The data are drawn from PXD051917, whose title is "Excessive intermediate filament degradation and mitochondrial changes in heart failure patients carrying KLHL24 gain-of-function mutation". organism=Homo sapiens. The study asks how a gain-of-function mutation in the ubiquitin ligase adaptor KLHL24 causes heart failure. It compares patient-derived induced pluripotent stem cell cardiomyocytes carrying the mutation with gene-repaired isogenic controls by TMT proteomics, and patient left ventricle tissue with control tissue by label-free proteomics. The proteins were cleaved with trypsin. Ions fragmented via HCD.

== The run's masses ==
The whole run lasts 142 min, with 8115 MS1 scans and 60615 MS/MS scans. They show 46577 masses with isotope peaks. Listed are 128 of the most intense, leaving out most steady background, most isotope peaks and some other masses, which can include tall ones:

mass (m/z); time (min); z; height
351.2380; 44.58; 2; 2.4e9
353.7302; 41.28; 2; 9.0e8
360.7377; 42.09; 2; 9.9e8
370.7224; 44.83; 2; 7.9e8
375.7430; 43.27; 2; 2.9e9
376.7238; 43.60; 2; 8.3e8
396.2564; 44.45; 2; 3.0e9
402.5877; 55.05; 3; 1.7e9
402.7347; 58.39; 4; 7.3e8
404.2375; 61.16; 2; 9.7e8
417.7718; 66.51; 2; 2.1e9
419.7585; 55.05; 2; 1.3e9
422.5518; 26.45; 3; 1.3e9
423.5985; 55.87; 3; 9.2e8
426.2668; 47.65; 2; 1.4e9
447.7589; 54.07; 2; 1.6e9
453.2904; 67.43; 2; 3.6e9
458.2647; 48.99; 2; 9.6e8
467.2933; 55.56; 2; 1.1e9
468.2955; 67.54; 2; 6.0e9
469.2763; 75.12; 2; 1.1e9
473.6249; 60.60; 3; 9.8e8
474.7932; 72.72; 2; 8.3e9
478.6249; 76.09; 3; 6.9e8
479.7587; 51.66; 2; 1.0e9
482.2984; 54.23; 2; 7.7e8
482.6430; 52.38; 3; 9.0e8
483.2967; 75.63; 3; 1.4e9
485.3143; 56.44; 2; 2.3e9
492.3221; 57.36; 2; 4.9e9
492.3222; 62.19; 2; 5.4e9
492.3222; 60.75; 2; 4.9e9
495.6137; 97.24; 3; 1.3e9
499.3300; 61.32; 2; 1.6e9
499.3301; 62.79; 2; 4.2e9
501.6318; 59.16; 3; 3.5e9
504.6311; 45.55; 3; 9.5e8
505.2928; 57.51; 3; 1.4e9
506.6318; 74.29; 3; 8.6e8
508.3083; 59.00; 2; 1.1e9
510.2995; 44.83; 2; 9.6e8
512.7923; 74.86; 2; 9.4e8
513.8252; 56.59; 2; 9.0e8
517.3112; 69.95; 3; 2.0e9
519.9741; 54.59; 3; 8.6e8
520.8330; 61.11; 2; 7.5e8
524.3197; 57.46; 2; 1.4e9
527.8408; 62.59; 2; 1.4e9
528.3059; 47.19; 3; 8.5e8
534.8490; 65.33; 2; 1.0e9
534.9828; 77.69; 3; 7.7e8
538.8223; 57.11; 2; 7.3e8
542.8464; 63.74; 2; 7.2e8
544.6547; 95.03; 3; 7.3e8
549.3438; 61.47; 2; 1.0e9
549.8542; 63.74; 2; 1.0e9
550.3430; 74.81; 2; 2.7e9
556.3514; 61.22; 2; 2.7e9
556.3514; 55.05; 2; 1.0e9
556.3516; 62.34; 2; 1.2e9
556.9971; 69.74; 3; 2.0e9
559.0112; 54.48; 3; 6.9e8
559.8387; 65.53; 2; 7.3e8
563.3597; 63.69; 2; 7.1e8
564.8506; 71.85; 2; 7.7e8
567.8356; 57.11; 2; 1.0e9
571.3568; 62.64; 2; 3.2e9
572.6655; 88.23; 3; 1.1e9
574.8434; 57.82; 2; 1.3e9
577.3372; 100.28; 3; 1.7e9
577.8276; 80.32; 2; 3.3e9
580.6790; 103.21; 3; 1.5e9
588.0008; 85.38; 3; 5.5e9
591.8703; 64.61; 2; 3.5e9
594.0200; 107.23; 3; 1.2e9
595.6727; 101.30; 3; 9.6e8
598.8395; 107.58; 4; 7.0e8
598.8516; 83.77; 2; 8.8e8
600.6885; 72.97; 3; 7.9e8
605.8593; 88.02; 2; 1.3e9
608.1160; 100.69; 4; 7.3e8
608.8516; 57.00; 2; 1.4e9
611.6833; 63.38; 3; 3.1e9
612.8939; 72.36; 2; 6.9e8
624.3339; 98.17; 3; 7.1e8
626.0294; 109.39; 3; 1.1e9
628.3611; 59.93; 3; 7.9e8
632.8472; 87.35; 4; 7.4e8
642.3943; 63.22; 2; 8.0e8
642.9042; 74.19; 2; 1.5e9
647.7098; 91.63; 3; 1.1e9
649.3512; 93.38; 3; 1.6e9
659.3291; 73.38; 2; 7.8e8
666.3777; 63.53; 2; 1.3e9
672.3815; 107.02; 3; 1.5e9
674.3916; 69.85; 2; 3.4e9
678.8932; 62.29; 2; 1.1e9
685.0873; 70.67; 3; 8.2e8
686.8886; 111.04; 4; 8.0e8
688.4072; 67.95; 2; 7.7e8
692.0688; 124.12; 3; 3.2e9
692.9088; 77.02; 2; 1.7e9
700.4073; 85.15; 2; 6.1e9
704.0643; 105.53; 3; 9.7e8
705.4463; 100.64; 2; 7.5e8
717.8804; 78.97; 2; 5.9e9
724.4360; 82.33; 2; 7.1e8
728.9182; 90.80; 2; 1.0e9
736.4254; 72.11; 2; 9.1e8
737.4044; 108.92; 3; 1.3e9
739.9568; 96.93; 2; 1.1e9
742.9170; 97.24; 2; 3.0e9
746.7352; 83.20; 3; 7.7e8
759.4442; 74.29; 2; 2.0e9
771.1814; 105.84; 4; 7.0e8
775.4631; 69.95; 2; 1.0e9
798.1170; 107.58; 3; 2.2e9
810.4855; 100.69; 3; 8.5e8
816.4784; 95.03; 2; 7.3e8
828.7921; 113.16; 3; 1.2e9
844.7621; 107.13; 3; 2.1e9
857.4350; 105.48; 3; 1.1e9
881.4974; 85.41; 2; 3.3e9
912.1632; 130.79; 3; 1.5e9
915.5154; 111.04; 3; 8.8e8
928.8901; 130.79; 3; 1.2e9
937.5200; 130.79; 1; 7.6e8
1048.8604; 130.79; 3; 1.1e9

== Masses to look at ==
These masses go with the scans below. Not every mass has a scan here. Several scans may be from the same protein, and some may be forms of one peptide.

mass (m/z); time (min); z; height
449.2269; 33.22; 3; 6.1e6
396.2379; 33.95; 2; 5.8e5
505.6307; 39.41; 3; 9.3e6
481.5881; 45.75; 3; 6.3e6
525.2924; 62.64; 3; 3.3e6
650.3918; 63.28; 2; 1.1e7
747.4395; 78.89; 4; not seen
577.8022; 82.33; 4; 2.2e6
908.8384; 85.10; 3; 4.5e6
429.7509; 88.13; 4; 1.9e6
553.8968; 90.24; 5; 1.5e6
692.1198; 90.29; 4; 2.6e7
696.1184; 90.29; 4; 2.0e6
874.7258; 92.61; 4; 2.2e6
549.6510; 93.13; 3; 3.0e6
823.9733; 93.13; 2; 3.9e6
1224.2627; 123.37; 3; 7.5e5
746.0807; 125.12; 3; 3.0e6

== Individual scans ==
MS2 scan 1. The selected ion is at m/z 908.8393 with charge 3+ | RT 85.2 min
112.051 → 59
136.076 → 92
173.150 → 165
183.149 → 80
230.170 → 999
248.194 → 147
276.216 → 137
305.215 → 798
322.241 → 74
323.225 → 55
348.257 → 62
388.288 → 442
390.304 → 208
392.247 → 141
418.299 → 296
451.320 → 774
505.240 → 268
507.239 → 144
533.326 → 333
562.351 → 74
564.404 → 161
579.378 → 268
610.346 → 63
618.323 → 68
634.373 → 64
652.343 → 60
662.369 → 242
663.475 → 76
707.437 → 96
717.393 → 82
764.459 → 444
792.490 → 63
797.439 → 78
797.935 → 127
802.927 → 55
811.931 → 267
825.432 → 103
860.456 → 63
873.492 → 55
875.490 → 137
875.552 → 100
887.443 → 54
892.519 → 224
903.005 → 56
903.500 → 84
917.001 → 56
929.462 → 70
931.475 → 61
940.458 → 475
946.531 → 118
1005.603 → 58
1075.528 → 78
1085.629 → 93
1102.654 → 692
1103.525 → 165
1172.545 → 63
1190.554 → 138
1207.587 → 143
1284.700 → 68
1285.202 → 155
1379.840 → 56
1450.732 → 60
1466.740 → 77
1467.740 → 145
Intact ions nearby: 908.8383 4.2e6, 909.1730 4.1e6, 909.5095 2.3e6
Ions assigned:
* 136.076 = Imm-Y
* 305.215 = tag ion
* 390.304 = a1
* 418.299 = b1
* 451.320 = y1
* 533.326 = b2
* 562.351 = y2-NH3
* 579.378 = y2
* 634.373 = a3
* 652.343 = internal PIQGQQ
* 662.369 = b3
* 707.437 = y3
* 764.459 = y4
* 797.439 = a4
* 802.927 = b8-H2O++
* 811.931 = b8++
* 825.432 = b4
* 860.456 = b9++
* 875.490 = y5-NH3
* 892.519 = y5
* 917.001 = b10++
* 940.458 = b5
* 1005.603 = y6
* 1075.528 = a6
* 1085.629 = y7-NH3
* 1102.654 = y7
* 1103.525 = b6
* 1172.545 = b7-H2O
* 1190.554 = b7
Rank 1: [TMTpro]-IDEYDYSK[TMTpro]PIQGQQK[TMTpro]
Reliability: 0.99

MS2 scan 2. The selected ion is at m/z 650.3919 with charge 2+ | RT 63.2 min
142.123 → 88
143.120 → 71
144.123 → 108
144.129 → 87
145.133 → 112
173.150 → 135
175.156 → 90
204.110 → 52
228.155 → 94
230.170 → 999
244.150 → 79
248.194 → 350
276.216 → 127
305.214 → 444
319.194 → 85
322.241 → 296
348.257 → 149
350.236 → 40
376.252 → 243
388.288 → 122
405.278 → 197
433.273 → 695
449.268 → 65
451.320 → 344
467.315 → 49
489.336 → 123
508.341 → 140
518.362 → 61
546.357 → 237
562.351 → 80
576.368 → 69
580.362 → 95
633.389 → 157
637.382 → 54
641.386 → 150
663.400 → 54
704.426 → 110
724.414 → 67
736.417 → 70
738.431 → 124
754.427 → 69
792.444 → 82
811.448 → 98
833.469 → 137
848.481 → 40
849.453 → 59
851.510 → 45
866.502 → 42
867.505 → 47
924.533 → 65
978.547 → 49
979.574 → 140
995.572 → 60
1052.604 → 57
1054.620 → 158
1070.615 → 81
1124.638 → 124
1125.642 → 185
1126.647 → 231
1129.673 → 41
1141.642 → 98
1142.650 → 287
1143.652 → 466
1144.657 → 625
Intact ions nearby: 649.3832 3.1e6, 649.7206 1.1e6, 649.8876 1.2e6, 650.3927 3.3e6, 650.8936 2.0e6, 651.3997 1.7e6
Ions assigned:
* 305.214 = tag ion
* 348.257 = a1
* 376.252 = b1
* 451.320 = y1
* 489.336 = b2
* 508.341 = y2
* 576.368 = b3
* 637.382 = y3
* 641.386 = precursor-H2O++
* 663.400 = b4
* 724.414 = y4
* 792.444 = b5
* 811.448 = y5
* 924.533 = y6
Rank 1: [TMTpro]-ALSSEGK[TMTpro]
Reliability: 0.80
Not ruled out: another sequence or form (0.20)

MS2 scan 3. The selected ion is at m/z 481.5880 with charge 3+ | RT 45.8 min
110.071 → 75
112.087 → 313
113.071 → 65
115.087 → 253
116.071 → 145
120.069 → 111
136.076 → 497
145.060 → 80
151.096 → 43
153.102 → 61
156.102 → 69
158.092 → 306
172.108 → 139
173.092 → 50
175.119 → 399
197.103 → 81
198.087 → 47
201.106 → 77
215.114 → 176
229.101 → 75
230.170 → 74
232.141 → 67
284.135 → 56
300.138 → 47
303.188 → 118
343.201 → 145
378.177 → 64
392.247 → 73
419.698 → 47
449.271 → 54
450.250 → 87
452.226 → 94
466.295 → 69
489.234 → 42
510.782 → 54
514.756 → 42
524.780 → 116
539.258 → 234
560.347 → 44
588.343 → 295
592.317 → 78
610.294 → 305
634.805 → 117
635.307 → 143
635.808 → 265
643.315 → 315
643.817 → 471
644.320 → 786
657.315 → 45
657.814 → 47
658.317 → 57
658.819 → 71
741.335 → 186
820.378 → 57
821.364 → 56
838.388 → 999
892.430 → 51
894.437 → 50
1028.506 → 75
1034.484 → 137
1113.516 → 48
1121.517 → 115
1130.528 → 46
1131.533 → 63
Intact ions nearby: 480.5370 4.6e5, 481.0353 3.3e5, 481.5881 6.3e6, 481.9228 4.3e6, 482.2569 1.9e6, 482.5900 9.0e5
Ions assigned:
* 112.087 = Imm-R-NH3
* 136.076 = Imm-Y
* 145.060 = internal SG
* 158.092 = y1-NH3
* 175.119 = y1
* 201.106 = internal PM-CO
* 215.114 = y2-NH3
* 229.101 = internal PM
* 232.141 = y2
* 300.138 = internal PMA
* 303.188 = b3++
* 343.201 = b4-NH3++
* 378.177 = y3-NH3
* 392.247 = b1
* 419.698 = y8++
* 449.271 = b2
* 452.226 = y4
* 489.234 = y9-NH3++
* 524.780 = b8++
* 539.258 = y5
* 588.343 = b3-NH3
* 610.294 = y6
* 741.335 = y7
* 820.378 = y8-H2O
* 821.364 = y8-NH3
* 838.388 = y8
* 1034.484 = y10-NH3
Rank 1: [TMTpro]-SGRPMASGYGR
Reliability: 0.99

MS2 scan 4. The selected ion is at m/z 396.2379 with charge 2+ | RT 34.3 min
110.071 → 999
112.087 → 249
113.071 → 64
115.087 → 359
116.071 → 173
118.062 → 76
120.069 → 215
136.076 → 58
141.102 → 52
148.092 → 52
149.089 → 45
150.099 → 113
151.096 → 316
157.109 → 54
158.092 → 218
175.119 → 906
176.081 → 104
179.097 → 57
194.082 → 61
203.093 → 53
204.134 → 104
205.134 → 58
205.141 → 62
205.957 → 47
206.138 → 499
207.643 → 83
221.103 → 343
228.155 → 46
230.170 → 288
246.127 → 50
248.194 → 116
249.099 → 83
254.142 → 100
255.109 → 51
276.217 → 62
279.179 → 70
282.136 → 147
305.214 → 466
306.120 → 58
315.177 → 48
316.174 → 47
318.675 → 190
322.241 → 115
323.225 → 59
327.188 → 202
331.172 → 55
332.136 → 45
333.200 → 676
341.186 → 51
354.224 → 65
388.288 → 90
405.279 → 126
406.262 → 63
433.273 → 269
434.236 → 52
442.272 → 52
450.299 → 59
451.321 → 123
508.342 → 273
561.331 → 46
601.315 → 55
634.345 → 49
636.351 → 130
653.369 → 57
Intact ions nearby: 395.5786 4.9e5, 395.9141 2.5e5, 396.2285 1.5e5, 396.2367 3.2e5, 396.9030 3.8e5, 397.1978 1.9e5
Ions assigned: nothing assigned
Rank 1: no confident match

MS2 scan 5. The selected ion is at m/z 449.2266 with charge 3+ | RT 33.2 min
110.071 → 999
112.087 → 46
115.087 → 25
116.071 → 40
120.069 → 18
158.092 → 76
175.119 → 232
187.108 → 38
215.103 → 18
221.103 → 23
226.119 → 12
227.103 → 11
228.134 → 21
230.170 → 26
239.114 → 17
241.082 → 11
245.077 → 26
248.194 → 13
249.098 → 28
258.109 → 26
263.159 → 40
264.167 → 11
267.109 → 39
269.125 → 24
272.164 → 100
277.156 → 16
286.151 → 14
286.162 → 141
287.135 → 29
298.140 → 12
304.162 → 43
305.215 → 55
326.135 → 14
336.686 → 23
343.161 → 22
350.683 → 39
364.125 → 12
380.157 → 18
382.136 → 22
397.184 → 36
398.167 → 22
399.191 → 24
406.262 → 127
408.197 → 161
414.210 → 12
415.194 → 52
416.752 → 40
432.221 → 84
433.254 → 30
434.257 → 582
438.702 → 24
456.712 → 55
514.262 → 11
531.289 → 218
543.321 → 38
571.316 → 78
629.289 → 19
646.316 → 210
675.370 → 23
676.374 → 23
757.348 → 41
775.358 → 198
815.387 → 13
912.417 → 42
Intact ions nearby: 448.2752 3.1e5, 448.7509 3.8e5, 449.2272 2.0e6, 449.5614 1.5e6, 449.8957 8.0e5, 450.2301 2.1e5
Ions assigned:
* 110.071 = Imm-H
* 112.087 = Imm-R-NH3
* 158.092 = y1-NH3
* 175.119 = y1
* 187.108 = internal DV-CO
* 215.103 = internal DV
* 228.134 = internal VQ
* 239.114 = internal HE-CO
* 245.077 = internal ED
* 249.098 = internal HE-H2O
* 258.109 = internal QE
* 267.109 = internal HE
* 277.156 = b2-H2O++
* 286.151 = y2-H2O
* 286.162 = b2++
* 287.135 = y2-NH3
* 304.162 = y2
* 305.215 = tag ion
* 343.161 = internal DVQ
* 350.683 = b3++
* 364.125 = internal HED-H2O
* 382.136 = internal HED
* 399.191 = b4-H2O++
* 406.262 = a1
* 408.197 = b4++
* 414.210 = y3-H2O
* 415.194 = y3-NH3
* 432.221 = y3
* 434.257 = b1
* 456.712 = y7++
* 514.262 = y4-NH3
* 531.289 = y4
* 543.321 = a2
* 571.316 = b2
* 629.289 = y5-NH3
* 646.316 = y5
* 757.348 = y6-H2O
* 775.358 = y6
* 815.387 = b4
* 912.417 = y7
Rank 1: [TMTpro]-EHEDVQER
Reliability: 0.99

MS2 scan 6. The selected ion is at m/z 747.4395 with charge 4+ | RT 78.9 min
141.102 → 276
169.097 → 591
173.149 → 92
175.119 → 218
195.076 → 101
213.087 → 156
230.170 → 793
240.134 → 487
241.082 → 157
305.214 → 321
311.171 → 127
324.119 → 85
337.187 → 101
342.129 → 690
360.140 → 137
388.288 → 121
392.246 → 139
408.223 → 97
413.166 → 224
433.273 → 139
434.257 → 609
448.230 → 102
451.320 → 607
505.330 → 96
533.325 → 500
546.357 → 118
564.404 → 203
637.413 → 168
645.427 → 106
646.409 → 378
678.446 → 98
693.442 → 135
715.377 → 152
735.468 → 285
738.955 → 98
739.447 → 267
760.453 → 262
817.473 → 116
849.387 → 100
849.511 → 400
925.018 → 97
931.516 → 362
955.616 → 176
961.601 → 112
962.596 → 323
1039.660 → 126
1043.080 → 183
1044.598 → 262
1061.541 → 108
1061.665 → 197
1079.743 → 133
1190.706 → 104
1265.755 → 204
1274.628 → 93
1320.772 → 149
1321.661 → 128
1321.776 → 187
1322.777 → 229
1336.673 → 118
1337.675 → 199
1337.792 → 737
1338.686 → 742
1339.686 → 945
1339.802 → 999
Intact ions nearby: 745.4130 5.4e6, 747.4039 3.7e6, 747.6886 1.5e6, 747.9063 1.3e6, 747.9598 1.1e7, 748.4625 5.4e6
Ions assigned:
* 241.082 = b2-H2O
* 305.214 = tag ion
* 342.129 = b3-H2O
* 360.140 = b3
* 413.166 = b4-H2O
* 451.320 = y1
* 637.413 = y9+++
* 693.442 = y11+++
* 955.616 = y9++
* 1039.660 = y11++
* 1079.743 = y4
Rank 1: [Acetyl]-SETAPAAPAAPAPAEK[TMTpro]TPVK[TMTpro]K[TMTpro]
Reliability: 0.90
Looks chimeric with: [TMTpro]-EVINGNIK[TMTpro], charge 2, m/z 747.96; its peaks: b2 533.325, y2 564.404, b3 646.409, y3 678.446, y4 735.468, b4 760.453, b5 817.473, y5 849.511, b6 931.516, y6 962.596, b7 1044.598, y7 1061.665

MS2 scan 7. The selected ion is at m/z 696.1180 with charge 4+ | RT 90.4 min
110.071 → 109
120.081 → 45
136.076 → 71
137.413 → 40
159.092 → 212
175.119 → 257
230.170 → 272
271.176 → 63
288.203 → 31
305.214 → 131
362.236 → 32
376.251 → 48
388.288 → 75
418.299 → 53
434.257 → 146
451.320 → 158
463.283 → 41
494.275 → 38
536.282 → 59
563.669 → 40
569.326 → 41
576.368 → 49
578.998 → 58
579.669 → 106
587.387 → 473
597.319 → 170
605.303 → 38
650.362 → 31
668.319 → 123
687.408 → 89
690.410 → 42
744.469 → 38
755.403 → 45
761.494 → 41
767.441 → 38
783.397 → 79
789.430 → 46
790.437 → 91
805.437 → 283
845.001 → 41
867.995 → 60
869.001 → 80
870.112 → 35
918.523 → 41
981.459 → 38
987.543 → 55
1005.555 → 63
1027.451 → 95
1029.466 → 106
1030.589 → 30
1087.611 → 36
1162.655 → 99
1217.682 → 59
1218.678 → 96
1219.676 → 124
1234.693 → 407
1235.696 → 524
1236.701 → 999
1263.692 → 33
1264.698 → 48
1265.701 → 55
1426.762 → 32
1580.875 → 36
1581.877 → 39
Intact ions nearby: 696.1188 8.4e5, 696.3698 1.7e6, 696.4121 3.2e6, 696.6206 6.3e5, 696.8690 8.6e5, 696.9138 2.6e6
Ions assigned:
* 136.076 = Imm-Y
* 159.092 = Imm-W
* 305.214 = tag ion
* 434.257 = b1
* 451.320 = y1
* 569.326 = a2
* 579.669 = y10+++
* 597.319 = b2
* 744.469 = y4-NH3
* 755.403 = a3
* 761.494 = y4
* 783.397 = b3
* 869.001 = y10++
* 981.459 = b5-CH4SO
* 1027.451 = b5-H2O
Rank 1: [TMTpro]-EYWM[Oxidation]DPEGEMK[TMTpro]PGRK[TMTpro]
Reliability: 0.70
Not ruled out: [TMTpro]-EYWMDPEGEM[Oxidation]K[TMTpro]PGRK[TMTpro] (0.20)
The peaks do not settle the modification site.
Looks chimeric with: [TMTpro]-GTINDISVLR, charge 2, m/z 696.41; its peaks: y1 175.119, y2 288.203, b2 463.283, b3 576.368, y5 587.387, b4 690.410, b5 805.437, b6 918.523, b7 1005.555, y9 1030.589

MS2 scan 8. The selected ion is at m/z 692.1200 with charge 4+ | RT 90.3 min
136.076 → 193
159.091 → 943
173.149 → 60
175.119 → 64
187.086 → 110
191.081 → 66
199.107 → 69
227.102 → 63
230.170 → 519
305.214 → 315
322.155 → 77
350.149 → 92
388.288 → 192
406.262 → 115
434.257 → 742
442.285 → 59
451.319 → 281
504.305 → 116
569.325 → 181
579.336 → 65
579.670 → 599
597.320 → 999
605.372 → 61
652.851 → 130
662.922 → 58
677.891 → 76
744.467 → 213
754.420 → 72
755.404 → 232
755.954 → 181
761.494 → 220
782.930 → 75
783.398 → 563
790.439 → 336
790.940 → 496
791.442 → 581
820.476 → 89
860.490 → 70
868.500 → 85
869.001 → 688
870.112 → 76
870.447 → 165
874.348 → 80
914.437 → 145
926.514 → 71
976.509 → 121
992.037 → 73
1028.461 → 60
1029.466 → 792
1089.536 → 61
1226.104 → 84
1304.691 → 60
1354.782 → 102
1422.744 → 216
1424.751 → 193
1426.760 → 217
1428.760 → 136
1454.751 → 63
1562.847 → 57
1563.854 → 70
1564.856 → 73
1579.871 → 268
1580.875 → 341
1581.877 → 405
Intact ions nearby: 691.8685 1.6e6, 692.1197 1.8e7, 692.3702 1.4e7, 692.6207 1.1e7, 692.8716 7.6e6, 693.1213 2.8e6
Ions assigned:
* 136.076 = Imm-Y
* 159.091 = Imm-W
* 199.107 = internal PE-CO
* 227.102 = internal PE
* 305.214 = tag ion
* 322.155 = internal YW-CO
* 350.149 = internal YW
* 406.262 = a1
* 434.257 = b1
* 442.285 = y6+++
* 451.319 = y1
* 504.305 = y8+++
* 569.325 = a2
* 579.670 = y10+++
* 597.320 = b2
* 662.922 = y6++
* 744.467 = y4-NH3
* 755.404 = a3
* 755.954 = y8++
* 761.494 = y4
* 783.398 = b3
* 790.439 = internal EMK[TMTpro]P
* 820.476 = y9++
* 860.490 = y10-NH3++
* 869.001 = y10++
* 914.437 = b4
* 926.514 = y11++
* 976.509 = internal PEGEMK[TMTpro]
* 992.037 = y12++
* 1029.466 = b5
Rank 1: [TMTpro]-EYWMDPEGEMK[TMTpro]PGRK[TMTpro]
Reliability: 0.99

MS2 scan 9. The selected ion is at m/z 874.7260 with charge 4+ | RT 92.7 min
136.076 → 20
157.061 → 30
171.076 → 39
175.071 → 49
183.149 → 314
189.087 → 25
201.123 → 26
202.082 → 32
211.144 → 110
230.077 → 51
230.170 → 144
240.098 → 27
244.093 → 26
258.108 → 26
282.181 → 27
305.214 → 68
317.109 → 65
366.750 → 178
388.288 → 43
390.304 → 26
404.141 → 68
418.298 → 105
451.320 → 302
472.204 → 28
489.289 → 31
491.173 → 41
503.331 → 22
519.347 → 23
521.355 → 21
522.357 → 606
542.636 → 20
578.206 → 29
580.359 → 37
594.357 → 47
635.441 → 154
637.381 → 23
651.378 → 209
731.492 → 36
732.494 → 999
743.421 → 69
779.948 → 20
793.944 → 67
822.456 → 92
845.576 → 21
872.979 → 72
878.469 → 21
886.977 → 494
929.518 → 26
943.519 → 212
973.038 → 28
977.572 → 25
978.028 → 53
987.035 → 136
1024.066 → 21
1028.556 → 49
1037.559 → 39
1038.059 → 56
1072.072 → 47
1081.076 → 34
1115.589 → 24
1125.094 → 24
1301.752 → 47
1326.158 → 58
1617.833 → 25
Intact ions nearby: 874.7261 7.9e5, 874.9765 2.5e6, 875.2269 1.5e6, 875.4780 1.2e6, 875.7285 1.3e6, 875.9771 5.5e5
Ions assigned:
* 157.061 = internal SS-H2O
* 171.076 = internal TS-H2O
* 175.071 = internal SS
* 183.149 = internal PI-CO
* 189.087 = internal TS
* 201.123 = internal LS
* 202.082 = internal SN
* 211.144 = internal PI
* 230.077 = internal ND
* 282.181 = internal PIA
* 305.214 = tag ion
* 317.109 = internal SND
* 366.750 = y4++
* 390.304 = a1
* 404.141 = internal SSND
* 418.298 = b1
* 451.320 = y1
* 472.204 = internal PSTGE
* 489.289 = b6++
* 519.347 = b2
* 522.357 = y2
* 594.357 = b8++
* 635.441 = y3
* 651.378 = b9++
* 732.494 = y4
* 743.421 = b11++
* 793.944 = b12++
* 822.456 = b13++
* 845.576 = y5
* 878.469 = b14-NH3++
* 886.977 = b14++
* 943.519 = b15++
* 977.572 = b6
* 978.028 = b16-H2O++
* 987.035 = b16++
* 1028.556 = b17-H2O++
* 1037.559 = b17++
* 1038.059 = b17++ iso1
* 1072.072 = b18-H2O++
* 1081.076 = b18++
* 1115.589 = b19-H2O++
* 1301.752 = b9
* 1326.158 = b23++
Rank 1: [TMTpro]-LTSTNRPINPSTGELSTSSSSNDIPIAK[TMTpro]
Reliability: 0.99

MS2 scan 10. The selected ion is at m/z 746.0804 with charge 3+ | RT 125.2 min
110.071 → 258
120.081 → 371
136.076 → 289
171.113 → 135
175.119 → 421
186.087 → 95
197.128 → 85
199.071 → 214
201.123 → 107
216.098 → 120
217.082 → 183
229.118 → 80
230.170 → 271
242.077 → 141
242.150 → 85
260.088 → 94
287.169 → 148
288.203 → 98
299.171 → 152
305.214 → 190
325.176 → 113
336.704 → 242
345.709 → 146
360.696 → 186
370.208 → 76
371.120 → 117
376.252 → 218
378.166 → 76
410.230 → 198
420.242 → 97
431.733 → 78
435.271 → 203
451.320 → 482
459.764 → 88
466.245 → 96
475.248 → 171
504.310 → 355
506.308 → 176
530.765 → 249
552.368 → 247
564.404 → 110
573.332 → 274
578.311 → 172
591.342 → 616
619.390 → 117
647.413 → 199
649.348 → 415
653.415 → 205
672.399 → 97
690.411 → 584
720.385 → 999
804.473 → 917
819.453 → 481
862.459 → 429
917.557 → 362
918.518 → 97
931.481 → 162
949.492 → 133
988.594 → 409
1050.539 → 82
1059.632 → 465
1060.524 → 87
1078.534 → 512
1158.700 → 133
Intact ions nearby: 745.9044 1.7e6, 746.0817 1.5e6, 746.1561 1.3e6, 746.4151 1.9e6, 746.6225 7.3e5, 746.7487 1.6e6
Ions assigned:
* 120.081 = Imm-F
* 171.113 = internal VA
* 175.119 = y1
* 186.087 = internal GQ
* 199.071 = internal SE-H2O
* 201.123 = internal EV-CO
* 216.098 = internal QS
* 217.082 = internal SE
* 229.118 = internal EV
* 242.077 = internal GDS-H2O
* 242.150 = internal QL
* 260.088 = internal GDS
* 288.203 = y2
* 299.171 = internal IGQ
* 305.214 = tag ion
* 370.208 = internal AIGQ
* 376.252 = b1
* 435.271 = y3
* 504.310 = b2
* 506.308 = y4
* 573.332 = b3-H2O
* 591.342 = b3
* 619.390 = y5
* 672.399 = b4-H2O
* 690.411 = b4
* 804.473 = y7
* 862.459 = b6
* 917.557 = y8
* 931.481 = b7-H2O
* 949.492 = b7
* 988.594 = y9
* 1050.539 = a8
* 1059.632 = y10
* 1060.524 = b8-H2O
* 1078.534 = b8
* 1158.700 = y11
Rank 1: [TMTpro]-AQSVGDSEVAAIGQLAFLR
Reliability: 0.99
Looks chimeric with: [TMTpro]-DSAAAVVVYDITNVNSFQQTTK[TMTpro], charge 4, m/z 745.65; its peaks: y1 451.320, y2 552.368, b3 578.311, b4 649.348, y3 653.415, b5 720.385, b6 819.453, b7 918.518

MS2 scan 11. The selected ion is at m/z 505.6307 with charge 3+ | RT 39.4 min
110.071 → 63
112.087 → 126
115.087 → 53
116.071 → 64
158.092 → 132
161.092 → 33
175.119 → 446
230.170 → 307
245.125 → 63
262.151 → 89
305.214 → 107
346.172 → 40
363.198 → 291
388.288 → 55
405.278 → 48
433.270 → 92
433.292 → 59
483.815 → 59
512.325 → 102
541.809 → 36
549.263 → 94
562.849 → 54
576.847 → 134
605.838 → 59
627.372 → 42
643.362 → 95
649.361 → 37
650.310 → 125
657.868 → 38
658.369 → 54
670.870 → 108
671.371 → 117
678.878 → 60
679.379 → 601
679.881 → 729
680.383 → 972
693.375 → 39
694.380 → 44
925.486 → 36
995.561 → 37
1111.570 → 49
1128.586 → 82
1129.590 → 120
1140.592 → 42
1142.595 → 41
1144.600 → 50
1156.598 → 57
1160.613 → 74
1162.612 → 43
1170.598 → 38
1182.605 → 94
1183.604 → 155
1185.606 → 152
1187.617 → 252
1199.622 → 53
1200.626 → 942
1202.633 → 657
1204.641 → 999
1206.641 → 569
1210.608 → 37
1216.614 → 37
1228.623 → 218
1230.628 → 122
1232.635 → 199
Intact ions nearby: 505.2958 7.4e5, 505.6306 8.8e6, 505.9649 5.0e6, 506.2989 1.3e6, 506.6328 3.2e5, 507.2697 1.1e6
Ions assigned:
* 112.087 = Imm-R-NH3
* 158.092 = y1-NH3
* 175.119 = y1
* 245.125 = y2-NH3
* 262.151 = y2
* 305.214 = tag ion
* 346.172 = y3-NH3
* 363.198 = y3
* 405.278 = a1
* 433.270 = b1
* 433.292 = b2++
* 483.815 = b3++
* 512.325 = b4++
* 541.809 = y7++
* 549.263 = y5
* 576.847 = b5++
* 627.372 = b6++
* 650.310 = y6
Rank 1: [TMTpro]-QK[TMTpro]TGETSR
Reliability: 0.99

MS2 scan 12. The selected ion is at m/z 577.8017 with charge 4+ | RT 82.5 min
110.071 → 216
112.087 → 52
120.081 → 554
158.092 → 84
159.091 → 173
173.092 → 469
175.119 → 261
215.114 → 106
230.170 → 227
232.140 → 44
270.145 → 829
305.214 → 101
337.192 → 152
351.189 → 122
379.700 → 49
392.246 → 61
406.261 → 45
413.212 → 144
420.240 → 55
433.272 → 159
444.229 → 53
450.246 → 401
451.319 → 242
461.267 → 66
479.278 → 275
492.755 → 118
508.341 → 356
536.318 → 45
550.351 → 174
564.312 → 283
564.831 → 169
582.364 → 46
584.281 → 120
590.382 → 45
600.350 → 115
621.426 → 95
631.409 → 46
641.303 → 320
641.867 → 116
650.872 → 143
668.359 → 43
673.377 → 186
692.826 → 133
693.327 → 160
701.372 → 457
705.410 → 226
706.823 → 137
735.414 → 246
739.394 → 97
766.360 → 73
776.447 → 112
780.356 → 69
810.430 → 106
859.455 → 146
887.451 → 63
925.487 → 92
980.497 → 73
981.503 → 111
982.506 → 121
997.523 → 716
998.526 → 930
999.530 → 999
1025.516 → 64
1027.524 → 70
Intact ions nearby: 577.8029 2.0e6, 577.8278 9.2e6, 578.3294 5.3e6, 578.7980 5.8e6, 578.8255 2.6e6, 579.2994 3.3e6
Ions assigned:
* 112.087 = Imm-R-NH3
* 120.081 = Imm-F
* 305.214 = tag ion
* 433.272 = b1
* 451.319 = y1
* 508.341 = y2
* 584.281 = b8++
* 621.426 = y3
* 641.303 = b9++
* 706.823 = b10++
* 780.356 = b11++
Rank 1: [TMTpro]-QSSSSRDDNMFQIGK[TMTpro]
Reliability: 0.99

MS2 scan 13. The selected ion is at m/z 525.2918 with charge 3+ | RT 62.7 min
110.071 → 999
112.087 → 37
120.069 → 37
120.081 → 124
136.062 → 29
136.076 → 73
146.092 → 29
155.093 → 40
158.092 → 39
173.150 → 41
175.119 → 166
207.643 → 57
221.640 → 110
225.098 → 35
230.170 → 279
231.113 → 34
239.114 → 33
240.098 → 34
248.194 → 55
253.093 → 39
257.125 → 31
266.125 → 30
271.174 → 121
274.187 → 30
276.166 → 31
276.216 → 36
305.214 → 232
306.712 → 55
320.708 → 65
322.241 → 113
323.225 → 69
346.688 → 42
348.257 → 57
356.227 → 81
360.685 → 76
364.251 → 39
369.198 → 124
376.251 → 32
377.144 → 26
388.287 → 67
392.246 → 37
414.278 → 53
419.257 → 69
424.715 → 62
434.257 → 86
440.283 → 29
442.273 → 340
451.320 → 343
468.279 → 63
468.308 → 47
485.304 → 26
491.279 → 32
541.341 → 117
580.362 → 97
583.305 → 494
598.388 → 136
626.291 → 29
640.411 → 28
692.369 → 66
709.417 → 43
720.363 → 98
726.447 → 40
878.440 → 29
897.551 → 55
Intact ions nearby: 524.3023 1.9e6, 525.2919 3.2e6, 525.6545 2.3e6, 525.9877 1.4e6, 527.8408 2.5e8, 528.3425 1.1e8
Ions assigned:
* 110.071 = Imm-H
* 120.081 = Imm-F
* 136.076 = Imm-Y
* 225.098 = internal DH-CO
* 253.093 = internal DH
* 257.125 = internal QQ
* 266.125 = internal HQ
* 305.214 = tag ion
* 360.685 = b3++
* 424.715 = b4++
* 440.283 = a1
* 451.320 = y1
* 468.279 = b1
* 583.305 = b2
* 598.388 = y2
* 692.369 = a3
* 709.417 = y3-NH3
* 720.363 = b3
* 726.447 = y3
Rank 1: [TMTpro]-YDHQQFK[TMTpro]
Reliability: 0.99

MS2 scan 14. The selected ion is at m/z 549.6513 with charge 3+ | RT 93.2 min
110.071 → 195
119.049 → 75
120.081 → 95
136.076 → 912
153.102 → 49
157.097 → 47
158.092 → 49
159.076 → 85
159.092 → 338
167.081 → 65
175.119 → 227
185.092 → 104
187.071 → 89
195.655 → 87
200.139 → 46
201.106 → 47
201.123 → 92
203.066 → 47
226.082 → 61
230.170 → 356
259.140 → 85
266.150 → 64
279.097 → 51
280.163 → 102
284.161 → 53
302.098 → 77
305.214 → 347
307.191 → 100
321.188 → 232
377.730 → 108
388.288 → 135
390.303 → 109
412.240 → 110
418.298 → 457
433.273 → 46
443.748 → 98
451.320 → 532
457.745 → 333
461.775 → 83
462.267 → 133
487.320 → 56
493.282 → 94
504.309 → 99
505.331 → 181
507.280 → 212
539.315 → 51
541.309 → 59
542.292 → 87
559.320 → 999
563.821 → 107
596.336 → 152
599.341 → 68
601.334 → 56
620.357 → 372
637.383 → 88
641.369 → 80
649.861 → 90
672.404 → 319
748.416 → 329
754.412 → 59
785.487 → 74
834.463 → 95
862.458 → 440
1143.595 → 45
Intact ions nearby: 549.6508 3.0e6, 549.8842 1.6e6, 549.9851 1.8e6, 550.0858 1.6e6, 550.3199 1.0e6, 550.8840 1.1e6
Ions assigned:
* 158.092 = y1-NH3
* 175.119 = y1
* 259.140 = y2-NH3
* 266.150 = internal PSV-H2O
* 280.163 = y5++
* 284.161 = internal PSV
* 305.214 = tag ion
* 390.303 = a1
* 418.298 = b1
* 462.267 = y4
* 487.320 = b2-H2O
* 505.331 = b2
* 541.309 = y5-H2O
* 542.292 = y5-NH3
* 559.320 = y5
* 620.357 = b3
* 672.404 = y6
* 748.416 = b4
* 785.487 = y7
* 834.463 = a5
* 862.458 = b5
Rank 1: [TMTpro]-ISDQNIIPSVTR
Reliability: 0.99

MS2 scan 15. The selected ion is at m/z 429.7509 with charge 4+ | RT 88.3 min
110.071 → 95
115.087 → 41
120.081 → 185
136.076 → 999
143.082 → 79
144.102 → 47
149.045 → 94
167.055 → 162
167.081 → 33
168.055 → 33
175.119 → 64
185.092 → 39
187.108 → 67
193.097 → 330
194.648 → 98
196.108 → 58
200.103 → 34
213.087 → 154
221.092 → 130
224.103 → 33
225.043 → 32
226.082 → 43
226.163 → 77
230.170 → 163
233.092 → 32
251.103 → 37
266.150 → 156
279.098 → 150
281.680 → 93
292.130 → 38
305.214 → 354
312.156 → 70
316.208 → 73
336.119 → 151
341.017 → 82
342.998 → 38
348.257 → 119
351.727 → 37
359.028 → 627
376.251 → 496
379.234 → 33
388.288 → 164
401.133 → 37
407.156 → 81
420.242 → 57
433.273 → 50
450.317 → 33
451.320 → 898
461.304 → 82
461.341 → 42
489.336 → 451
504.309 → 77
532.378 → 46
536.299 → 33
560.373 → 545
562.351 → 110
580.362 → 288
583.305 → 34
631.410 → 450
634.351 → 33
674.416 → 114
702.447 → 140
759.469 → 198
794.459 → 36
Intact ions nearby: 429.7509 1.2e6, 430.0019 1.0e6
Ions assigned:
* 115.087 = internal AA-CO
* 136.076 = Imm-Y
* 143.082 = internal AA
* 193.097 = internal GY-CO
* 200.103 = internal AAG
* 221.092 = internal GY
* 226.163 = y1++
* 251.103 = internal YD-CO
* 279.098 = internal YD
* 281.680 = y2-H2O++
* 292.130 = internal AGY
* 305.214 = tag ion
* 336.119 = internal GYD
* 348.257 = a1
* 376.251 = b1
* 407.156 = internal AGYD
* 451.320 = y1
* 461.341 = a2
* 489.336 = b2
* 532.378 = a3
* 560.373 = b3
* 562.351 = y2-H2O
* 580.362 = y2
* 631.410 = b4
* 702.447 = b5
* 759.469 = b6
* 794.459 = y4
Rank 1: [TMTpro]-ALAAAGYDVEK[TMTpro]
Reliability: 0.99

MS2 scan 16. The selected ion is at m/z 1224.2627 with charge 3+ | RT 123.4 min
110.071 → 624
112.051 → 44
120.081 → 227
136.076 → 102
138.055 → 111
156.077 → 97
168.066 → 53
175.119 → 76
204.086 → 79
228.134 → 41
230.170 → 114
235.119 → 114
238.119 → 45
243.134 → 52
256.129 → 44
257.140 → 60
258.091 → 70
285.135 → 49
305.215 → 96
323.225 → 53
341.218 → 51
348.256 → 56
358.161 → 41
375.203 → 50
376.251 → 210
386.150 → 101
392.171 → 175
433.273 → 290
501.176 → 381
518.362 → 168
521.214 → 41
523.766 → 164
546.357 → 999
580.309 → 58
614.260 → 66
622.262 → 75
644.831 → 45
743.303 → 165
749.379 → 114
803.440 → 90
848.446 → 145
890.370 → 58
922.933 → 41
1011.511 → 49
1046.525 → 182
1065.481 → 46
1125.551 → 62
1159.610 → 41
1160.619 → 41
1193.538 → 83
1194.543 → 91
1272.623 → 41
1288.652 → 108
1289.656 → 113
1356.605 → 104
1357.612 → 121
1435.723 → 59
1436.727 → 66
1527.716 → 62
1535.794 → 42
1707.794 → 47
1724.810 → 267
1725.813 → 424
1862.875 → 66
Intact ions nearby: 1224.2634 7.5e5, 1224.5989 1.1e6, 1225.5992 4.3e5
Ions assigned:
* 110.071 = Imm-H
* 120.081 = Imm-F
* 136.076 = Imm-Y
* 175.119 = y1
* 228.134 = internal VQ
* 235.119 = internal HP
* 238.119 = internal PTG-H2O
* 243.134 = internal LE
* 256.129 = internal PTG
* 257.140 = internal FH-CO
* 258.091 = internal PC[Carbamidomethyl]
* 285.135 = internal FH
* 305.215 = tag ion
* 348.256 = a1
* 358.161 = internal DLE
* 375.203 = internal FVQ
* 376.251 = b1
* 386.150 = internal PC[Carbamidomethyl]Q
* 392.171 = y3
* 433.273 = b2
* 501.176 = internal PC[Carbamidomethyl]QD
* 518.362 = a3
* 521.214 = y4
* 546.357 = b3
* 614.260 = internal PC[Carbamidomethyl]QDL
* 622.262 = y5
* 743.303 = internal PC[Carbamidomethyl]QDLE
* 803.440 = b5
* 922.933 = y17-NH3++
* 1046.525 = b7
* 1065.481 = y9
* 1159.610 = b8
* 1160.619 = b8 iso1
* 1193.538 = y11
* 1194.543 = y11 iso1
* 1288.652 = b9
* 1289.656 = b9 iso1
* 1356.605 = y12
* 1357.612 = y12 iso1
* 1435.723 = b10
* 1436.727 = b10 iso1
* 1707.794 = y16-NH3
* 1724.810 = y16
* 1725.813 = y16 iso1
Rank 1: [TMTpro]-AGLPC[Carbamidomethyl]QDLEFVQFHPTGIYGAGC[Carbamidomethyl]LITEGC[Carbamidomethyl]R
Reliability: 0.99

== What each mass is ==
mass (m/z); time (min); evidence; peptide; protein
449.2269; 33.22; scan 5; [TMTpro]-EHEDVQER; MCC
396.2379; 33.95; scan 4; unknown; -
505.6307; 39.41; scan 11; [TMTpro]-QK[TMTpro]TGETSR; SUB1
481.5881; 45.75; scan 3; [TMTpro]-SGRPMASGYGR; AKAP8L
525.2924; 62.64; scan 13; [TMTpro]-YDHQQFK[TMTpro]; DMAP1
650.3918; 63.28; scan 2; [TMTpro]-ALSSEGK[TMTpro] (uncertain); -
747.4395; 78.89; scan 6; [Acetyl]-SETAPAAPAAPAPAEK[TMTpro]TPVK[TMTpro]K[TMTpro]; H1-4
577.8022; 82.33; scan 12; [TMTpro]-QSSSSRDDNMFQIGK[TMTpro]; SUB1
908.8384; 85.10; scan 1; [TMTpro]-IDEYDYSK[TMTpro]PIQGQQK[TMTpro]; SDHA
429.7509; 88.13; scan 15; [TMTpro]-ALAAAGYDVEK[TMTpro]; H1-4 (or a close relative)
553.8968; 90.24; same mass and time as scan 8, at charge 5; [TMTpro]-EYWMDPEGEMK[TMTpro]PGRK[TMTpro]; SUB1
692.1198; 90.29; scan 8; [TMTpro]-EYWMDPEGEMK[TMTpro]PGRK[TMTpro]; SUB1
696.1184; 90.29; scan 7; [TMTpro]-EYWM[Oxidation]DPEGEMK[TMTpro]PGRK[TMTpro] (site uncertain); SUB1
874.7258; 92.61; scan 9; [TMTpro]-LTSTNRPINPSTGELSTSSSSNDIPIAK[TMTpro]; MCC
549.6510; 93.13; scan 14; [TMTpro]-ISDQNIIPSVTR; GIGYF2
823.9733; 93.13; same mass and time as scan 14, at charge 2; [TMTpro]-ISDQNIIPSVTR; GIGYF2
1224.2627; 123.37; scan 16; [TMTpro]-AGLPC[Carbamidomethyl]QDLEFVQFHPTGIYGAGC[Carbamidomethyl]LITEGC[Carbamidomethyl]R; SDHA
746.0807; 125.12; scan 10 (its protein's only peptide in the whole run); [TMTpro]-AQSVGDSEVAAIGQLAFLR; FBXL18 (rests on one peptide)

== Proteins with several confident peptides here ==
- Scans 1 and 16: 2 peptides of Succinate dehydrogenase [ubiquinone] flavoprotein subunit, mitochondrial (SDHA, P31040). These scans cover residues 283-312 and 601-615 of its 664 residues.
- Scans 5 and 9: 2 peptides of Colorectal mutant cancer protein (MCC, P23508). These scans cover residues 66-73 and 298-325 of its 829 residues.
- Scans 6 and 15: 2 peptides of Histone H1.4 (H1-4, P10412). These scans cover residues 2-22 and 65-75 of its 219 residues. 1 of the peptides could also come from a close relative.
- Scans 7, 8, 11 and 12: 3 peptides of Activated RNA polymerase II transcriptional coactivator p15 (SUB1, P53999). These scans cover residues 40-47, 54-68 and 87-101 of its 127 residues.